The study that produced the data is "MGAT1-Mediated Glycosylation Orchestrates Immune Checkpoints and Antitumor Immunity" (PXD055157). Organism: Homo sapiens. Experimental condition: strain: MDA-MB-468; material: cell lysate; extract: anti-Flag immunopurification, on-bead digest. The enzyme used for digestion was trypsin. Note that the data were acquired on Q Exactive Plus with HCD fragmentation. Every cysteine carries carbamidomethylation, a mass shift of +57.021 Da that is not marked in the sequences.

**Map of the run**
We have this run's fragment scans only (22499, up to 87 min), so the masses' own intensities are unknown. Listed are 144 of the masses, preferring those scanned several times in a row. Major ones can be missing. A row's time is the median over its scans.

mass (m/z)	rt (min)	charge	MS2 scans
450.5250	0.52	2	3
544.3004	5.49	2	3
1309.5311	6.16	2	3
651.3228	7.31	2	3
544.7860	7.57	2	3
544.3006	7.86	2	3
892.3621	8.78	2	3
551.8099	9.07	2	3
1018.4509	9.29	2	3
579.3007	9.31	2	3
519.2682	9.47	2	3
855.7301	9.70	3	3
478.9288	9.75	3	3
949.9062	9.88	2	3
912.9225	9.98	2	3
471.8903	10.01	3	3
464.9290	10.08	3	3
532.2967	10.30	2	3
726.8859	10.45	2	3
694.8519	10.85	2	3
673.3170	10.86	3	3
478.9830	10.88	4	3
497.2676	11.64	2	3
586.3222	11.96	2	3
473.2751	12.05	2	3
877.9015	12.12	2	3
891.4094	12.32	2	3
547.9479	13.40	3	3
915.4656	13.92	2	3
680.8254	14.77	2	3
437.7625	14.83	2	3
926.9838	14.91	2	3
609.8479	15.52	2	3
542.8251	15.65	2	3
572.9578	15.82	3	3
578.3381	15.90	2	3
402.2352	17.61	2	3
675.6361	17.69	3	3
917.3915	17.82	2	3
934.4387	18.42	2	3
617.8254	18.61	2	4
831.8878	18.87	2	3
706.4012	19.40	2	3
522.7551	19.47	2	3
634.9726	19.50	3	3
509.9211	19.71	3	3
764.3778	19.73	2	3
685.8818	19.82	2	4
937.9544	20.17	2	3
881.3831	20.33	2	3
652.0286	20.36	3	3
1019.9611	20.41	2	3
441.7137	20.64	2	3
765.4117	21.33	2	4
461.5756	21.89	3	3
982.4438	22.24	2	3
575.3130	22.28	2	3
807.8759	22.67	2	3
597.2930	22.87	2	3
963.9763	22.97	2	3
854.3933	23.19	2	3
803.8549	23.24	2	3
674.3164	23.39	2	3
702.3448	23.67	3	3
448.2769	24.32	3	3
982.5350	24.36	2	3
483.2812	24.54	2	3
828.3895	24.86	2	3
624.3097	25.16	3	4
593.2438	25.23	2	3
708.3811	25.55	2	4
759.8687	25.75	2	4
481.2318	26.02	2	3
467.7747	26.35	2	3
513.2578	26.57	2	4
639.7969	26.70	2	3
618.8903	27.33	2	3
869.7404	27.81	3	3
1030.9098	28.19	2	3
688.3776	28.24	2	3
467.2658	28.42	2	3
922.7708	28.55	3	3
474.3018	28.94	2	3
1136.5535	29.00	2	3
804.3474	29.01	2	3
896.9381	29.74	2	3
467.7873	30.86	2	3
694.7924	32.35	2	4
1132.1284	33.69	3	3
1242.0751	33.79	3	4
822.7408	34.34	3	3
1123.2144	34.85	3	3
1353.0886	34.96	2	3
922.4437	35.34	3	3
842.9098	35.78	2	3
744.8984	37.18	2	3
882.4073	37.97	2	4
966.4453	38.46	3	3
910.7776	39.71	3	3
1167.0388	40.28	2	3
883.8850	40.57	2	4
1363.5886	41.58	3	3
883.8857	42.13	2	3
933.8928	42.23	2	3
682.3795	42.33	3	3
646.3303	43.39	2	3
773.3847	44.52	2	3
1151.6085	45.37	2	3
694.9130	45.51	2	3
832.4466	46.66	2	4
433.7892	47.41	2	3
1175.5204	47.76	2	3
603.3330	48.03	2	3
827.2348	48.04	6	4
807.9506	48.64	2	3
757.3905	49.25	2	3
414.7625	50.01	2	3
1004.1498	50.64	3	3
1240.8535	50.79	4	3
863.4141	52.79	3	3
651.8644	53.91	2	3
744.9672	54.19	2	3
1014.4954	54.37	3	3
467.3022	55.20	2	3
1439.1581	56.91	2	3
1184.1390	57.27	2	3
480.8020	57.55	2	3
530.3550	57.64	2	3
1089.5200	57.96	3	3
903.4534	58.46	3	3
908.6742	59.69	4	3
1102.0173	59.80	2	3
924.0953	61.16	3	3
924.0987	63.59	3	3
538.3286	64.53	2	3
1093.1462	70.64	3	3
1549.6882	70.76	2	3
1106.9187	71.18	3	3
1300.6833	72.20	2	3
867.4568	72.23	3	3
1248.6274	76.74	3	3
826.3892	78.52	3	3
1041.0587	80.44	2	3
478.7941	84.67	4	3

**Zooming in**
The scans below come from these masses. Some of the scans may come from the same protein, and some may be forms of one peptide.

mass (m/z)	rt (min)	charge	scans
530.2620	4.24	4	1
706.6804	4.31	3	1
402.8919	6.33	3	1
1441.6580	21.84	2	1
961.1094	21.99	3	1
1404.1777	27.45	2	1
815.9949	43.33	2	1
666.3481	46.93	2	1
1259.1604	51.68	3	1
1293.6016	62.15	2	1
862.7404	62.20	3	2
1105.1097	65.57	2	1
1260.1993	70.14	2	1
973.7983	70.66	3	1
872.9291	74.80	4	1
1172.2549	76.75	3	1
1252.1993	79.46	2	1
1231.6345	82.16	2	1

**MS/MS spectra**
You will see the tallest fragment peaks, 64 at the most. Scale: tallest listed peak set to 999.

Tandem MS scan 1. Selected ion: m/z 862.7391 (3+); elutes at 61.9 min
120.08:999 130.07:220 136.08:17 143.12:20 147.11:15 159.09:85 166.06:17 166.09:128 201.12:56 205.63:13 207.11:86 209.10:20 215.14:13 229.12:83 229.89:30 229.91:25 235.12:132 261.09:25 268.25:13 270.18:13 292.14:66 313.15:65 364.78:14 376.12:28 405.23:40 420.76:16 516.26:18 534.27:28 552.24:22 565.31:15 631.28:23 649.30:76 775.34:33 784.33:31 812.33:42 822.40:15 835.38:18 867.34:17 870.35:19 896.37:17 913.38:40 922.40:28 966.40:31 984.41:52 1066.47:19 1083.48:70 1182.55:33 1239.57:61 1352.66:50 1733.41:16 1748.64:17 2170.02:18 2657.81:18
Ion assignments:
166.09	y1 +F
313.15	y2 +F
229.12	b2 +VE
812.33	b7
913.38	b8 +T
984.41	b9 +A
1083.48	b10 +V
1182.55	b11 +V
1239.57	b12 +G
1352.66	b13 +I
822.40	b16^2+ +PHG
966.40	b9-H2O
201.12	a2
784.33	a7
209.10	int AH
235.12	int PH
261.09	int EM
270.18	int AVV
292.14	int PHG
376.12	int MED
405.23	int GIPH
534.27	int PHGLE
649.30	int PHGLED
120.08	F immonium
159.09	W immonium
Possible peptides:
- VEMEDAHTAVVGIPHGLEDWSFF - almost certain
Source protein: Protein phosphatase 1B (PPM1B, O75688)

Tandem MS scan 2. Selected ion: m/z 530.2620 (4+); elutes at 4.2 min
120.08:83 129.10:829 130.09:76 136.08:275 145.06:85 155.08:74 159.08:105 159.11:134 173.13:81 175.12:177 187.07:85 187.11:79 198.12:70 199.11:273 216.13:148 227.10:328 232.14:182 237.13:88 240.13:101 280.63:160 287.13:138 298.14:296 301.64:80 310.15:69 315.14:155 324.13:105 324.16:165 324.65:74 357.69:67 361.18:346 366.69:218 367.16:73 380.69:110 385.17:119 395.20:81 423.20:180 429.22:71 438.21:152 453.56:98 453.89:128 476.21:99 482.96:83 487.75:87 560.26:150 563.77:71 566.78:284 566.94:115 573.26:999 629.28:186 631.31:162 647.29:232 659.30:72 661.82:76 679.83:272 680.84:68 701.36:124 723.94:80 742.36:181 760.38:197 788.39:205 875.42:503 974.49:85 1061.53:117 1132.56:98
Ion assignments:
175.12	y1 +R
232.14	y2 +G
361.18	y3 +E
476.21	y4 +D
573.26	y5 +P
287.13	y5^2+
701.36	y6 +K
788.39	y7 +S
875.42	y8 +S
438.21	y8^2+
974.49	y9 +V
487.75	y9^2+
1061.53	y10 +S
1132.56	y11 +A
566.78	y11^2+
631.31	y12^2+ +E
679.83	y13^2+ +P
453.56	y13^3+
187.07	b2 +GE
324.13	b3 +H
423.20	b4 +V
560.26	b5 +H
280.63	b5^2+
647.29	b6 +S
760.38	b7 +L
380.69	b7^2+
429.22	b8^2+ +P
629.28	b6-H2O
315.14	b6-H2O^2+
742.36	b7-H2O
563.77	b11-H2O^2+
159.08	a2
395.20	a4
159.11	int SV-CO
187.11	int SV
198.12	int SK-H2O
199.11	int PE-CO
216.13	int SK
227.10	int PE
237.13	int HV
298.14	int PEA
385.17	int PEAS
453.89	y13^3+ 13C
Possible peptides:
- GEHVHSLPEASVSSKPDEGR - almost certain
Source protein: OTU domain-containing protein 4 (OTUD4, Q01804)

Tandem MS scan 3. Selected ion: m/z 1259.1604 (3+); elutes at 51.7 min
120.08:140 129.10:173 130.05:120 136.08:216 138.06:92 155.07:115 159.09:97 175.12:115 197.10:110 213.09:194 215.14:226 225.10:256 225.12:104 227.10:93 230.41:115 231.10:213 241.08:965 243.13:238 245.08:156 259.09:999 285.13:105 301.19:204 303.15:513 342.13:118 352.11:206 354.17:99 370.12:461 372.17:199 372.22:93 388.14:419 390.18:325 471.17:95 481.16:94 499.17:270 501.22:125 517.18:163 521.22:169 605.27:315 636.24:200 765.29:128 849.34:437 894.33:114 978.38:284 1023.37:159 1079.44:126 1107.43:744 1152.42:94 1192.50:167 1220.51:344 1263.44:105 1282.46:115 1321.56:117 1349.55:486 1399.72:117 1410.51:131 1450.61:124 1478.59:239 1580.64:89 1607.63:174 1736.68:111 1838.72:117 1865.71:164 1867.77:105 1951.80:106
Ion assignments:
303.15	y2 +HF
390.18	y3 +S
521.22	y4 +M
636.24	y5 +D
765.29	y6 +E
894.33	y7 +E
1023.37	y8 +E
1152.42	y9 +E
1410.51	y11 +EE
605.27	b5
849.34	b7 +ED
978.38	b8 +E
1107.43	b9 +E
1220.51	b10 +L
1349.55	b11 +E
1478.59	b12 +E
1607.63	b13 +E
1736.68	b14 +E
1865.71	b15 +E
285.13	y2-H2O
1263.44	y10-H2O
197.10	b2-NH3
1192.50	a10
1321.56	a11
354.17	int EEL-H2O
370.12	int EEE-H2O
372.17	int EEL
388.14	int EEE
501.22	int EELE
517.18	int EEEE
120.08	F immonium
Possible peptides:
- GRFEDEDEELEEEEELEEEEEEEEEDMSHF - almost certain
Source protein: Polycomb group RING finger protein 6 (PCGF6, Q9BYE7)

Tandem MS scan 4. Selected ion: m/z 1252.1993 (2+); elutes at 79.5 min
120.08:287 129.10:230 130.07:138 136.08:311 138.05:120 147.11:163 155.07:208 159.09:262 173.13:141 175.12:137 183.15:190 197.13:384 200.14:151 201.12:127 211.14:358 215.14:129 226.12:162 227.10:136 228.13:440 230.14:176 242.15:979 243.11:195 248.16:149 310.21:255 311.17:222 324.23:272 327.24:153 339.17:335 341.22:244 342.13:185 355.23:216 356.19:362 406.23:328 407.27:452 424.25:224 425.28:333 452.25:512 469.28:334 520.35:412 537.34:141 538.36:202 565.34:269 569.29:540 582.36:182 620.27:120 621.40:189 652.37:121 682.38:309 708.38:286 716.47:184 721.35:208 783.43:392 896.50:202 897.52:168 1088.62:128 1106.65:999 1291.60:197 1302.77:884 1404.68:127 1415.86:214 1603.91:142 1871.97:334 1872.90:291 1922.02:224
Ion assignments:
147.11	y1 +K
248.16	y2 +T
406.23	y4 +SA
569.29	y5 +Y
682.38	y6 +I
783.43	y7 +T
896.50	y8 +L
1106.65	y10 +PL
1302.77	y12 +PV
1415.86	y13 +L
1603.91	y15 +GM
1922.02	y19
242.15	b3 +GAI
355.23	b4 +L
469.28	b5 +N
582.36	b6 +I
129.10	y1-H2O
452.25	b5-NH3
565.34	b6-NH3
652.37	b7-NH3
327.24	a4
173.13	int IS-CO
183.15	int LP-CO
197.13	int PV
200.14	int LN-CO
201.12	int IS
211.14	int LP
215.14	int LT
228.13	int LN
310.21	int LPV
324.23	int PLL
341.22	int ILN
425.28	int PLLT
520.35	int PVPLL
538.36	int PLLTI
621.40	int PVPLLT
136.08	Y immonium
Possible peptides:
- GAILNISSGSGMLPVPLLTIYSATK - almost certain
Source protein: Very-long-chain 3-oxoacyl-CoA reductase (HSD17B12, Q53GQ0)

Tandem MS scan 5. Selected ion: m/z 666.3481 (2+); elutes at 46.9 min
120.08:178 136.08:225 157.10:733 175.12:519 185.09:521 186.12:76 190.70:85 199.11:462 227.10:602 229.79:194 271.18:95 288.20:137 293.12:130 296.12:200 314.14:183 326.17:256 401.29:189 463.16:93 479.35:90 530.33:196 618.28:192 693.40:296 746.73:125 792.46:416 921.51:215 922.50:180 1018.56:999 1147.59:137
Ion assignments:
175.12	y1 +R
288.20	y2 +L
401.29	y3 +I
530.33	y4 +E
693.40	y5 +Y
792.46	y6 +V
921.51	y7 +E
1018.56	y8 +P
1147.59	y9 +E
185.09	b2 +SP
314.14	b3 +E
271.18	y2-NH3
296.12	b3-H2O
157.10	a2
199.11	int PE-CO
227.10	int PE
293.12	int YE
326.17	int PEV
618.28	int PEVYE
136.08	Y immonium
Possible peptides:
- SPEPEVYEILR - almost certain
Source protein: Protein phosphatase 1B (PPM1B, O75688)

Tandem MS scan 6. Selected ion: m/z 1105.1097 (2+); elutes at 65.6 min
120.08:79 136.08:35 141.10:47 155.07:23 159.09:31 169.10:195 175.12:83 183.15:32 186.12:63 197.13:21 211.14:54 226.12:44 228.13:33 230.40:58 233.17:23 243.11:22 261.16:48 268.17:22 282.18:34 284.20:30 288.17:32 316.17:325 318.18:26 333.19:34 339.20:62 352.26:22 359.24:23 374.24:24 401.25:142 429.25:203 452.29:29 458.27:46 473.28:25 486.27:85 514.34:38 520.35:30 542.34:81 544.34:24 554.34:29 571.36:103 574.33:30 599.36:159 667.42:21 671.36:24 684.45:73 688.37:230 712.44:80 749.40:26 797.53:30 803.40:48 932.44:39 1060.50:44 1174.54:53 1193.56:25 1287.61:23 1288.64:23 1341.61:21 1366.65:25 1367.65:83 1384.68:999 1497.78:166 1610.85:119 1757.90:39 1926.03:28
Ion assignments: nothing assigned
Possible peptides: none found

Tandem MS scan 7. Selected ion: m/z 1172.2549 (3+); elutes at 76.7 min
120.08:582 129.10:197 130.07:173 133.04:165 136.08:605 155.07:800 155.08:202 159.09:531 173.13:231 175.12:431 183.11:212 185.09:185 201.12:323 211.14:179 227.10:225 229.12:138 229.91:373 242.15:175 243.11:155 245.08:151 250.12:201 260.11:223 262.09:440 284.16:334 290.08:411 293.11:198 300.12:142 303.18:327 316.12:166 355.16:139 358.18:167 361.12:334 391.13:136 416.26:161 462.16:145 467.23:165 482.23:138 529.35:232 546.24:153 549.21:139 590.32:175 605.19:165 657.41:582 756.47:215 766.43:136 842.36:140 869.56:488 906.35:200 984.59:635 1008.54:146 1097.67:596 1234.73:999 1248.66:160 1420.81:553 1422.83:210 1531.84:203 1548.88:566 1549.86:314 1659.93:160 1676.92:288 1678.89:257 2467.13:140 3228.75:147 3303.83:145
Ion assignments:
175.12	y1 +R
303.18	y2 +Q
416.26	y3 +I
529.35	y4 +L
657.41	y5 +Q
756.47	y6 +V
869.56	y7 +L
984.59	y8 +D
1097.67	y9 +L
1234.73	y10 +H
1420.81	y11 +W
1548.88	y12 +Q
1676.92	y13 +Q
1248.66	y20^2+
201.12	b2 +LS
906.35	b8
1531.84	y12-NH3
766.43	y12-NH3^2+
183.11	b2-H2O
284.16	b3-H2O
173.13	a2
229.12	int DI
242.15	int LQ
243.11	int QN
245.08	int ED
262.09	int TC
290.08	int CE
293.11	int YE
316.12	int AED
361.12	int CEA
391.13	int TCE
133.04	C(cam) immonium
136.08	Y immonium
159.09	W immonium
Possible peptides:
- LSTCEAEDIATYEQNLQQWHLDLVQLIQR - almost certain
Source protein: Small ribosomal subunit protein mS27 (MRPS27, Q92552)

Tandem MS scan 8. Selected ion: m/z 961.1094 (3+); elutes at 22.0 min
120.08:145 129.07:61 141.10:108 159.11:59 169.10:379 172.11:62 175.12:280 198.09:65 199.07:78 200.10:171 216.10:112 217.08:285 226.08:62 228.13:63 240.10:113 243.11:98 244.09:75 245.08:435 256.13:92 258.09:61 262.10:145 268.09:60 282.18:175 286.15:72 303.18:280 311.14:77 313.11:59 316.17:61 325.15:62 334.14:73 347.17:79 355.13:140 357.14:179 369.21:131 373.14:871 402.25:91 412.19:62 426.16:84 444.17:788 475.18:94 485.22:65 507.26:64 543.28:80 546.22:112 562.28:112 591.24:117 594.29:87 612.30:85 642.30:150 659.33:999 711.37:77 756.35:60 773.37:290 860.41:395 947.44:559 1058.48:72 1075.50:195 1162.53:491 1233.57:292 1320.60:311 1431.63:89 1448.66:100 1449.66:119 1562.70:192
Ion assignments:
175.12	y1 +R
303.18	y2 +Q
402.25	y3 +V
562.28	y4 +C
659.33	y5 +P
773.37	y6 +N
860.41	y7 +S
947.44	y8 +S
1075.50	y9 +Q
1162.53	y10 +S
1233.57	y11 +A
1320.60	y12 +S
1448.66	y13 +Q
1562.70	y14 +N
245.08	b2 +DE
373.14	b3 +Q
444.17	b4 +A
591.24	b5 +F
286.15	y2-NH3
642.30	y5-NH3
756.35	y6-NH3
1431.63	y13-NH3
355.13	b3-H2O
426.16	b4-H2O
217.08	a2
141.10	int PA-CO
169.10	int PA
172.11	int QA-CO
198.09	int QS-H2O
200.10	int QA
216.10	int QS
228.13	int VQ
243.11	int NQ
244.09	int SSS-H2O
258.09	int PC
262.10	int SSS
282.18	int PAL
316.17	int AFP
347.17	int QAF
369.21	int PALS
485.22	int PCVQ
543.28	int PALSSS
120.08	F immonium
1449.66	y13 13C
Possible peptides:
- DEQAFPALSSSSVNQSASQSSNPCVQR - almost certain
Source protein: OTU domain-containing protein 4 (OTUD4, Q01804)

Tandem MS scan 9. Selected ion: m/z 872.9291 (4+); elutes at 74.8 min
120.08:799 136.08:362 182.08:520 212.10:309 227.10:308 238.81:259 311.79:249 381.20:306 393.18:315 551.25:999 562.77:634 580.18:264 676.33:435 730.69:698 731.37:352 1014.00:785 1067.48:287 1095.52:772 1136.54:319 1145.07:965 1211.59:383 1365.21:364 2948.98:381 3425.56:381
Ion assignments:
182.08	y1 +Y
551.25	b4
381.20	b6^2+ +PL
562.77	b9^2+ +TFD
1014.00	b17^2+
676.33	b17^3+
1095.52	b18^2+ +Y
730.69	b18^3+
1145.07	b19^2+ +V
393.18	y3-H2O
1136.54	b19-NH3^2+
212.10	int NP
120.08	F immonium
136.08	Y immonium
Possible peptides:
- RCPHPLTFDVNNPLHLDYVMAAANLFAQTY - about even
Source protein: Ubiquitin-like modifier-activating enzyme 1 (UBA1, P22314), if the peptide is right

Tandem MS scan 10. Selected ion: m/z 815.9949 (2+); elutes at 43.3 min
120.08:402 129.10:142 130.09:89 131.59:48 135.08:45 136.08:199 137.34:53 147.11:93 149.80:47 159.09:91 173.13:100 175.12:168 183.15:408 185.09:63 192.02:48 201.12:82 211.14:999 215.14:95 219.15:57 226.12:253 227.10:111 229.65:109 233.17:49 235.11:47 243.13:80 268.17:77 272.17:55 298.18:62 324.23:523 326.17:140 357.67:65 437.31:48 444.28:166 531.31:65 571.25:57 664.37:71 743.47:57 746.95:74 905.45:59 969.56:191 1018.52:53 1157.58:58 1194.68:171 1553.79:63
Ion assignments:
147.11	y1 +K
444.28	y4 +PTV
531.31	y5 +S
743.47	y7 +VL
969.56	y9 +PE
1194.68	y11 +PQ
211.14	b2 +PL
324.23	b3 +L
437.31	b4 +L
129.10	y1-H2O
130.09	y1-NH3
183.15	a2
173.13	int LS-CO
185.09	int SP
201.12	int LS
226.12	int PQ
227.10	int PE
298.18	int LSP
326.17	int PEV
664.37	int PQPEVL
Possible peptides:
- PLLLPQPEVLSPTVK - almost certain
Source protein: MAX gene-associated protein (MGA, Q8IWI9)

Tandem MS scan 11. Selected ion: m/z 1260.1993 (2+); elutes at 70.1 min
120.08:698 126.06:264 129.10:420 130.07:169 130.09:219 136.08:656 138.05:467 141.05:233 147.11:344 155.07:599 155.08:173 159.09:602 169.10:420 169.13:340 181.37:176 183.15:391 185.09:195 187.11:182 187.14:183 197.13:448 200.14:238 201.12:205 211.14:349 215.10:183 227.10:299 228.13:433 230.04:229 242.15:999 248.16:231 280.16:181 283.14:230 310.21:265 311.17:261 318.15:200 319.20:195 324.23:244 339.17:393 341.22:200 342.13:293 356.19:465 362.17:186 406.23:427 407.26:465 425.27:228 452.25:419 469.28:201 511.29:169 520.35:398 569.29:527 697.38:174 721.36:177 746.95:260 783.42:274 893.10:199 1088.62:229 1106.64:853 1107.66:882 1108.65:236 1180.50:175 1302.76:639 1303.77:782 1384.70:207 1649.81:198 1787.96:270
Against scan 4, this peptide measures about 16.00 Da heavier. The peaks in common include scan 4's b5, y1, y2, y4, y5, y7, y10 and y12.
Ion assignments:
147.11	y1 +K
248.16	y2 +T
319.20	y3 +A
406.23	y4 +S
569.29	y5 +Y
783.42	y7 +TI
1106.64	y10 +PLL
1302.76	y12 +PV
242.15	b3 +GAI
469.28	b5 +LN
129.10	y1-H2O
130.09	y1-NH3
452.25	b5-NH3
310.21	int LPV
318.15	int GM[Oxidation]L
324.23	int PLL
341.22	int ILN
407.26	int LPVP
520.35	int PVPLL
136.08	Y immonium
1303.77	y12 13C
Possible peptides:
- GAILNISSGSGM[Oxidation]LPVPLLTIYSATK - highly likely
Source protein: Very-long-chain 3-oxoacyl-CoA reductase (HSD17B12, Q53GQ0)

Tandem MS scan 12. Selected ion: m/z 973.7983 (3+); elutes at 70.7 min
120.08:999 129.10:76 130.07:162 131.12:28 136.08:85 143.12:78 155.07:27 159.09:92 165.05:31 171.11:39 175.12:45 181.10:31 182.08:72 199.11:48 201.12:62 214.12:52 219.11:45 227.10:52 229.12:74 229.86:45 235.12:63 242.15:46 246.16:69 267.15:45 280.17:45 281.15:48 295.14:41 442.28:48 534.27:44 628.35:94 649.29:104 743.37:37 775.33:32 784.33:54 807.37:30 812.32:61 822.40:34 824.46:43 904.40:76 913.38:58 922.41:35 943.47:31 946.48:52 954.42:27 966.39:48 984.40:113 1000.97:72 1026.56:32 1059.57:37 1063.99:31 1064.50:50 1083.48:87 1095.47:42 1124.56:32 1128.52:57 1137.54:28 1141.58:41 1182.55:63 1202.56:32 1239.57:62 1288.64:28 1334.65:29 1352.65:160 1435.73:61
Compared with scan 1, the neutral mass is about 333.18 Da heavier. Shared peaks include scan 1's b7, b8, b9, b10, b11, b12, b13 and b16^2+.
Ion assignments:
182.08	y1 +Y
281.15	y2 +V
229.12	b2 +VE
812.32	b7
913.38	b8 +T
984.40	b9 +A
1083.48	b10 +V
1182.55	b11 +V
1239.57	b12 +G
1352.65	b13 +I
822.40	b16^2+ +PHG
943.47	b18^2+ +LE
1000.97	b19^2+ +D
1137.54	b21^2+ +WS
966.39	b9-H2O
1334.65	b13-H2O
1128.52	b21-H2O^2+
201.12	a2
784.33	a7
143.12	int AV-CO
171.11	int AV
219.11	int FA
235.12	int PH
267.15	int FF-CO
295.14	int FF
534.27	int PHGLE
649.29	int PHGLED
120.08	F immonium
136.08	Y immonium
159.09	W immonium
Possible peptides:
- VEMEDAHTAVVGIPHGLEDWSFFAVY - almost certain
Source protein: Protein phosphatase 1B (PPM1B, O75688)

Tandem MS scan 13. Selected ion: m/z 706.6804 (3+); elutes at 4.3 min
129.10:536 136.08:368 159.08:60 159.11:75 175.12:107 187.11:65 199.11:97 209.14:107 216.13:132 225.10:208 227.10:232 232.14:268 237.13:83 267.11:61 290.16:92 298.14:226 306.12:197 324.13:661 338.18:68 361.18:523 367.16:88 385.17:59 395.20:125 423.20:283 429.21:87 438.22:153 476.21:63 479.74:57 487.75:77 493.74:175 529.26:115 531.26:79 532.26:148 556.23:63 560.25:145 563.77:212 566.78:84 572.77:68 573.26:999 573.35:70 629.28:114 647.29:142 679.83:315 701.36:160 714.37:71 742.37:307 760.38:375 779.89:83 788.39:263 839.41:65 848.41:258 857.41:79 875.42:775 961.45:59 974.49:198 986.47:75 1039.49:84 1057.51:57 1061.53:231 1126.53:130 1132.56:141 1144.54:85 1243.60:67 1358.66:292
The same neutral mass as scan 2, at another charge and at about the same time. The peaks in common include that scan's y8, y8^2+, y9, y9^2+, y10, y11, y11^2+ and y13^2+.
Ion assignments:
175.12	y1 +R
232.14	y2 +G
361.18	y3 +E
476.21	y4 +D
573.26	y5 +P
701.36	y6 +K
788.39	y7 +S
875.42	y8 +S
438.22	y8^2+
974.49	y9 +V
487.75	y9^2+
1061.53	y10 +S
531.26	y10^2+
1132.56	y11 +A
566.78	y11^2+
1358.66	y13 +PE
679.83	y13^2+
779.89	y15^2+ +SL
848.41	y16^2+ +H
324.13	b3 +GEH
423.20	b4 +V
560.25	b5 +H
647.29	b6 +S
760.38	b7 +L
429.21	b8^2+ +P
986.47	b9 +E
493.74	b9^2+
1057.51	b10 +A
529.26	b10^2+
1144.54	b11 +S
572.77	b11^2+
1243.60	b12 +V
556.23	y5-NH3
857.41	y8-H2O
306.12	b3-H2O
629.28	b6-H2O
742.37	b7-H2O
1039.49	b10-H2O
1126.53	b11-H2O
563.77	b11-H2O^2+
159.08	a2
395.20	a4
532.26	a5
159.11	int SV-CO
187.11	int SV
199.11	int PE-CO
209.14	int HV-CO
216.13	int SK
225.10	int HS
227.10	int PE
237.13	int HV
267.11	int EH
298.14	int PEA
338.18	int HSL
385.17	int PEAS
Possible peptides:
- GEHVHSLPEASVSSKPDEGR - almost certain
Source protein: OTU domain-containing protein 4 (OTUD4, Q01804)

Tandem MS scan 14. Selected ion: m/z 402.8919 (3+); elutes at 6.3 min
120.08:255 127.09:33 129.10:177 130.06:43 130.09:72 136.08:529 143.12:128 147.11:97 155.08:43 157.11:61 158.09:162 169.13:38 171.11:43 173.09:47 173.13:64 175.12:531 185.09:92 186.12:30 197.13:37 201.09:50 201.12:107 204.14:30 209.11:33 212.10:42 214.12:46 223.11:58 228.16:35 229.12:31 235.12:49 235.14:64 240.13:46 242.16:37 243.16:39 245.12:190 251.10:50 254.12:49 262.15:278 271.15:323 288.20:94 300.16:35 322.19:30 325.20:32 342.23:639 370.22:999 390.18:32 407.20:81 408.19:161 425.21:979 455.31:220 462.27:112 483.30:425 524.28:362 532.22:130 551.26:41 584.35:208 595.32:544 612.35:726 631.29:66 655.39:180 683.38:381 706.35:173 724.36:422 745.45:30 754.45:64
Ion assignments:
175.12	y1 +R
262.15	y2 +S
425.21	y3 +Y
524.28	y4 +V
595.32	y5 +A
724.36	y6 +E
271.15	b2 +RN
370.22	b3 +V
483.30	b4 +I
242.16	b4^2+
612.35	b5 +E
683.38	b6 +A
157.11	y1-H2O
158.09	y1-NH3
245.12	y2-NH3
407.20	y3-H2O
408.19	y3-NH3
706.35	y6-H2O
254.12	b2-NH3
243.16	a2
342.23	a3
455.31	a4
584.35	a5
655.39	a6
143.12	int AV-CO
171.11	int AV
173.09	int EA-CO
186.12	int NV-CO
201.09	int EA
214.12	int NV
223.11	int YS-CO
251.10	int YS
300.16	int EAV
136.08	Y immonium
Possible peptides:
- RNVIEAVYSR - almost certain
Source protein: Protein phosphatase 1B (PPM1B, O75688)

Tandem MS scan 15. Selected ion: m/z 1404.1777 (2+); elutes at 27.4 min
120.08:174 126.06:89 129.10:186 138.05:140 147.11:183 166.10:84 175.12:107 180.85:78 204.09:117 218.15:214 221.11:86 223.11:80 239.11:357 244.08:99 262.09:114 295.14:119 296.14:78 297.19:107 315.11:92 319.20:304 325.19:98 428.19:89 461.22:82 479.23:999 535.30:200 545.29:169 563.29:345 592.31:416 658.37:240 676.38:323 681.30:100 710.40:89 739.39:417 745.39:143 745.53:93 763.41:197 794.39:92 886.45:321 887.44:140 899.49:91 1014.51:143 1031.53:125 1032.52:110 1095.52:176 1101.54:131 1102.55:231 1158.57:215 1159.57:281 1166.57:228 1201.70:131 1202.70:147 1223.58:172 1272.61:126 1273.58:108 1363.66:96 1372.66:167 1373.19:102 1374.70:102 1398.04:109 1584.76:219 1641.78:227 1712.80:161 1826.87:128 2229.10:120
Ion assignments:
147.11	y1 +K
218.15	y2 +A
319.20	y3 +T
479.23	y4 +C
592.31	y5 +I
739.39	y6 +F
886.45	y7 +F
1014.51	y8 +Q
1101.54	y9 +S
1158.57	y10 +G
1272.61	y11 +N
1584.76	y14 +PNT
1641.78	y15 +G
1712.80	y16 +A
1826.87	y17 +N
239.11	b2 +HT
296.14	b3 +G
563.29	b6 +PGI
676.38	b7 +L
763.41	b8 +S
1095.52	b11 +M[Oxidation]AN
1166.57	b12 +A
1223.58	b13 +G
129.10	y1-H2O
461.22	y4-H2O
221.11	b2-H2O
545.29	b6-H2O
658.37	b7-H2O
745.39	b8-H2O
1031.53	b11-CH4SO
535.30	a6
244.08	int CT-H2O
262.09	int CT
295.14	int FF
325.19	int GPGI
120.08	F immonium
1159.57	y10 13C
Possible peptides:
- HTGPGILSM[Oxidation]ANAGPNTNGSQFFICTAK - almost certain
Source protein: Peptidyl-prolyl cis-trans isomerase A (PPIA, P62937)

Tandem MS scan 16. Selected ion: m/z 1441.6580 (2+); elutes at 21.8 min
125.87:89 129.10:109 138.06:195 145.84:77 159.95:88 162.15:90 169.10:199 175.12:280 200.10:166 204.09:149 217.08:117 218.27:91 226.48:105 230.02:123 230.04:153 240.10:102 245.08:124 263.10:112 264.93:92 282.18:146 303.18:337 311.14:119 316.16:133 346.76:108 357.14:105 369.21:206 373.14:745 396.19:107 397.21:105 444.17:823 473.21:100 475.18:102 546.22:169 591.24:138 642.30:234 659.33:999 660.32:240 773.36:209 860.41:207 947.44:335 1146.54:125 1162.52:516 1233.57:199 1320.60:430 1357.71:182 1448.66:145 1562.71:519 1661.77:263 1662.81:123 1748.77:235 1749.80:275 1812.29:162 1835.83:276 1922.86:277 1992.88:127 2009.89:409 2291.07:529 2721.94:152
Ion assignments:
175.12	y1 +R
303.18	y2 +Q
659.33	y5 +PCV
773.36	y6 +N
860.41	y7 +S
947.44	y8 +S
1162.52	y10 +SQ
1233.57	y11 +A
1320.60	y12 +S
1448.66	y13 +Q
1562.71	y14 +N
1661.77	y15 +V
1835.83	y17 +SS
1922.86	y18 +S
2009.89	y19 +S
2291.07	y22 +PAL
245.08	b2 +DE
373.14	b3 +Q
444.17	b4 +A
591.24	b5 +F
642.30	y5-NH3
1992.88	y19-NH3
217.08	a2
169.10	int PA
200.10	int QA
282.18	int PAL
316.16	int AFP
369.21	int PALS
Possible peptides:
- DEQAFPALSSSSVNQSASQSSNPCVQR with an M+1 precursor - almost certain
Source protein: OTU domain-containing protein 4 (OTUD4, Q01804)

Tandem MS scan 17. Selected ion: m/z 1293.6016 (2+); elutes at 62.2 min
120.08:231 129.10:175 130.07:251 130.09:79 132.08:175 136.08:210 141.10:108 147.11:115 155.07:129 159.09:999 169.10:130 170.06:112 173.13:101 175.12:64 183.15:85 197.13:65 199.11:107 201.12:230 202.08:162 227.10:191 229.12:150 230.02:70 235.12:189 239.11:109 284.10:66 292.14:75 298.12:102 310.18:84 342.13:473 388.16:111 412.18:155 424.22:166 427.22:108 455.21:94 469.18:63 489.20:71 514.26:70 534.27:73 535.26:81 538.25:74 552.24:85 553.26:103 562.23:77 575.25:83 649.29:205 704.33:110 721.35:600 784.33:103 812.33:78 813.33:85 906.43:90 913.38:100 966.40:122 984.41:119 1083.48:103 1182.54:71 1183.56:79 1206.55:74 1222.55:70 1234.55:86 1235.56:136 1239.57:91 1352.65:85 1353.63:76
The same neutral mass as scan 1, at another charge and at about the same time. The peaks in common include scan 1's b2, b7, b8, b9, b10, b11, b12 and b13.
Ion assignments:
1234.55	y10
229.12	b2 +VE
489.20	b4 +ME
812.33	b7 +DAH
913.38	b8 +T
984.41	b9 +A
1083.48	b10 +V
1182.54	b11 +V
1239.57	b12 +G
1352.65	b13 +I
966.40	b9-H2O
201.12	a2
784.33	a7
292.14	int PHG
534.27	int PHGLE
649.29	int PHGLED
120.08	F immonium
159.09	W immonium
Possible peptides:
- VEMEDAHTAVVGIPHGLEDWSFF - highly likely
Source protein: Protein phosphatase 1B (PPM1B, O75688)

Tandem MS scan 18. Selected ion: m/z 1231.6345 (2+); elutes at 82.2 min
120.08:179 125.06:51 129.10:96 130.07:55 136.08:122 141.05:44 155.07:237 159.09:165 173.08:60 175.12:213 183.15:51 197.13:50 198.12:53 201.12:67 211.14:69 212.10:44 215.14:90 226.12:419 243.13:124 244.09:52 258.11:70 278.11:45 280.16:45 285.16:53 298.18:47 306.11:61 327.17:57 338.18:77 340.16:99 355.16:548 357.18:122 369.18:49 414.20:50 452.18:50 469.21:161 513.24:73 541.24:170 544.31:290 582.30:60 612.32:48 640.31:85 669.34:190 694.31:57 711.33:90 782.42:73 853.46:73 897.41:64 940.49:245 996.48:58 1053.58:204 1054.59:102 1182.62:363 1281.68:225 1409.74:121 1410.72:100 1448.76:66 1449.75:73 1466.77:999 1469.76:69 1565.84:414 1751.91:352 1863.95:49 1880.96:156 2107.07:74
Ion assignments:
175.12	y1 +R
338.18	y2 +Y
669.34	y5 +SLM
782.42	y6 +L
853.46	y7 +A
940.49	y8 +S
1053.58	y9 +I
1182.62	y10 +E
1281.68	y11 +V
1409.74	y12 +Q
1466.77	y13 +G
1565.84	y14 +V
1751.91	y15 +W
243.13	b2 +LE
357.18	b3 +N
582.30	b5 +PQ
711.33	b6 +E
897.41	b7 +W
996.48	b8 +V
1880.96	b17
1448.76	y13-H2O
1449.75	y13-NH3
1863.95	y16-NH3
694.31	b6-NH3
2107.07	b19-H2O
215.14	a2
198.12	int PQ-CO
201.12	int IS
212.10	int NP
226.12	int PQ
244.09	int EN
258.11	int QE
285.16	int VGQ
340.16	int NPQ
355.16	int PQE
414.20	int GQVE
541.24	int PQEW
640.31	int PQEWV
136.08	Y immonium
159.09	W immonium
Possible peptides:
- LENPQEWVGQVEISALSLMYR - almost certain
Source protein: OTU domain-containing protein 4 (OTUD4, Q01804)

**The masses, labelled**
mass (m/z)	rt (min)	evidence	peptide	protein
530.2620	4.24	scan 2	GEHVHSLPEASVSSKPDEGR	OTUD4
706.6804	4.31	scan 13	GEHVHSLPEASVSSKPDEGR	OTUD4
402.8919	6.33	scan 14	RNVIEAVYSR	PPM1B
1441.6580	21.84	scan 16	DEQAFPALSSSSVNQSASQSSNPCVQR with an M+1 precursor	OTUD4
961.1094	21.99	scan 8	DEQAFPALSSSSVNQSASQSSNPCVQR	OTUD4
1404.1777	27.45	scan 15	HTGPGILSM[Oxidation]ANAGPNTNGSQFFICTAK	PPIA
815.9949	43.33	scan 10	PLLLPQPEVLSPTVK	MGA
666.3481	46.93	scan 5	SPEPEVYEILR	PPM1B
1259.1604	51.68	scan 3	GRFEDEDEELEEEEELEEEEEEEEEDMSHF	PCGF6
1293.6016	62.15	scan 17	VEMEDAHTAVVGIPHGLEDWSFF	PPM1B
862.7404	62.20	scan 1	VEMEDAHTAVVGIPHGLEDWSFF	PPM1B
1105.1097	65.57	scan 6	unlabelled	-
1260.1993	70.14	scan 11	GAILNISSGSGM[Oxidation]LPVPLLTIYSATK	HSD17B12
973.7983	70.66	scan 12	VEMEDAHTAVVGIPHGLEDWSFFAVY	PPM1B
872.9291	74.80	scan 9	RCPHPLTFDVNNPLHLDYVMAAANLFAQTY (uncertain)	UBA1, if the peptide is right
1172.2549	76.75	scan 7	LSTCEAEDIATYEQNLQQWHLDLVQLIQR	MRPS27
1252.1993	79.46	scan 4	GAILNISSGSGMLPVPLLTIYSATK	HSD17B12
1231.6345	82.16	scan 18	LENPQEWVGQVEISALSLMYR	OTUD4

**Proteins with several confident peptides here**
- Scans 1, 5, 12, 14 and 17: 4 peptides of Protein phosphatase 1B (PPM1B, O75688). These scans cover residues 34-59, 221-231 and 360-369 of its 479 residues.
- Scans 2, 8, 13, 16 and 18: 3 peptides of OTU domain-containing protein 4 (OTUD4, Q01804). These scans cover residues 94-114, 466-492 and 917-936 of its 1114 residues.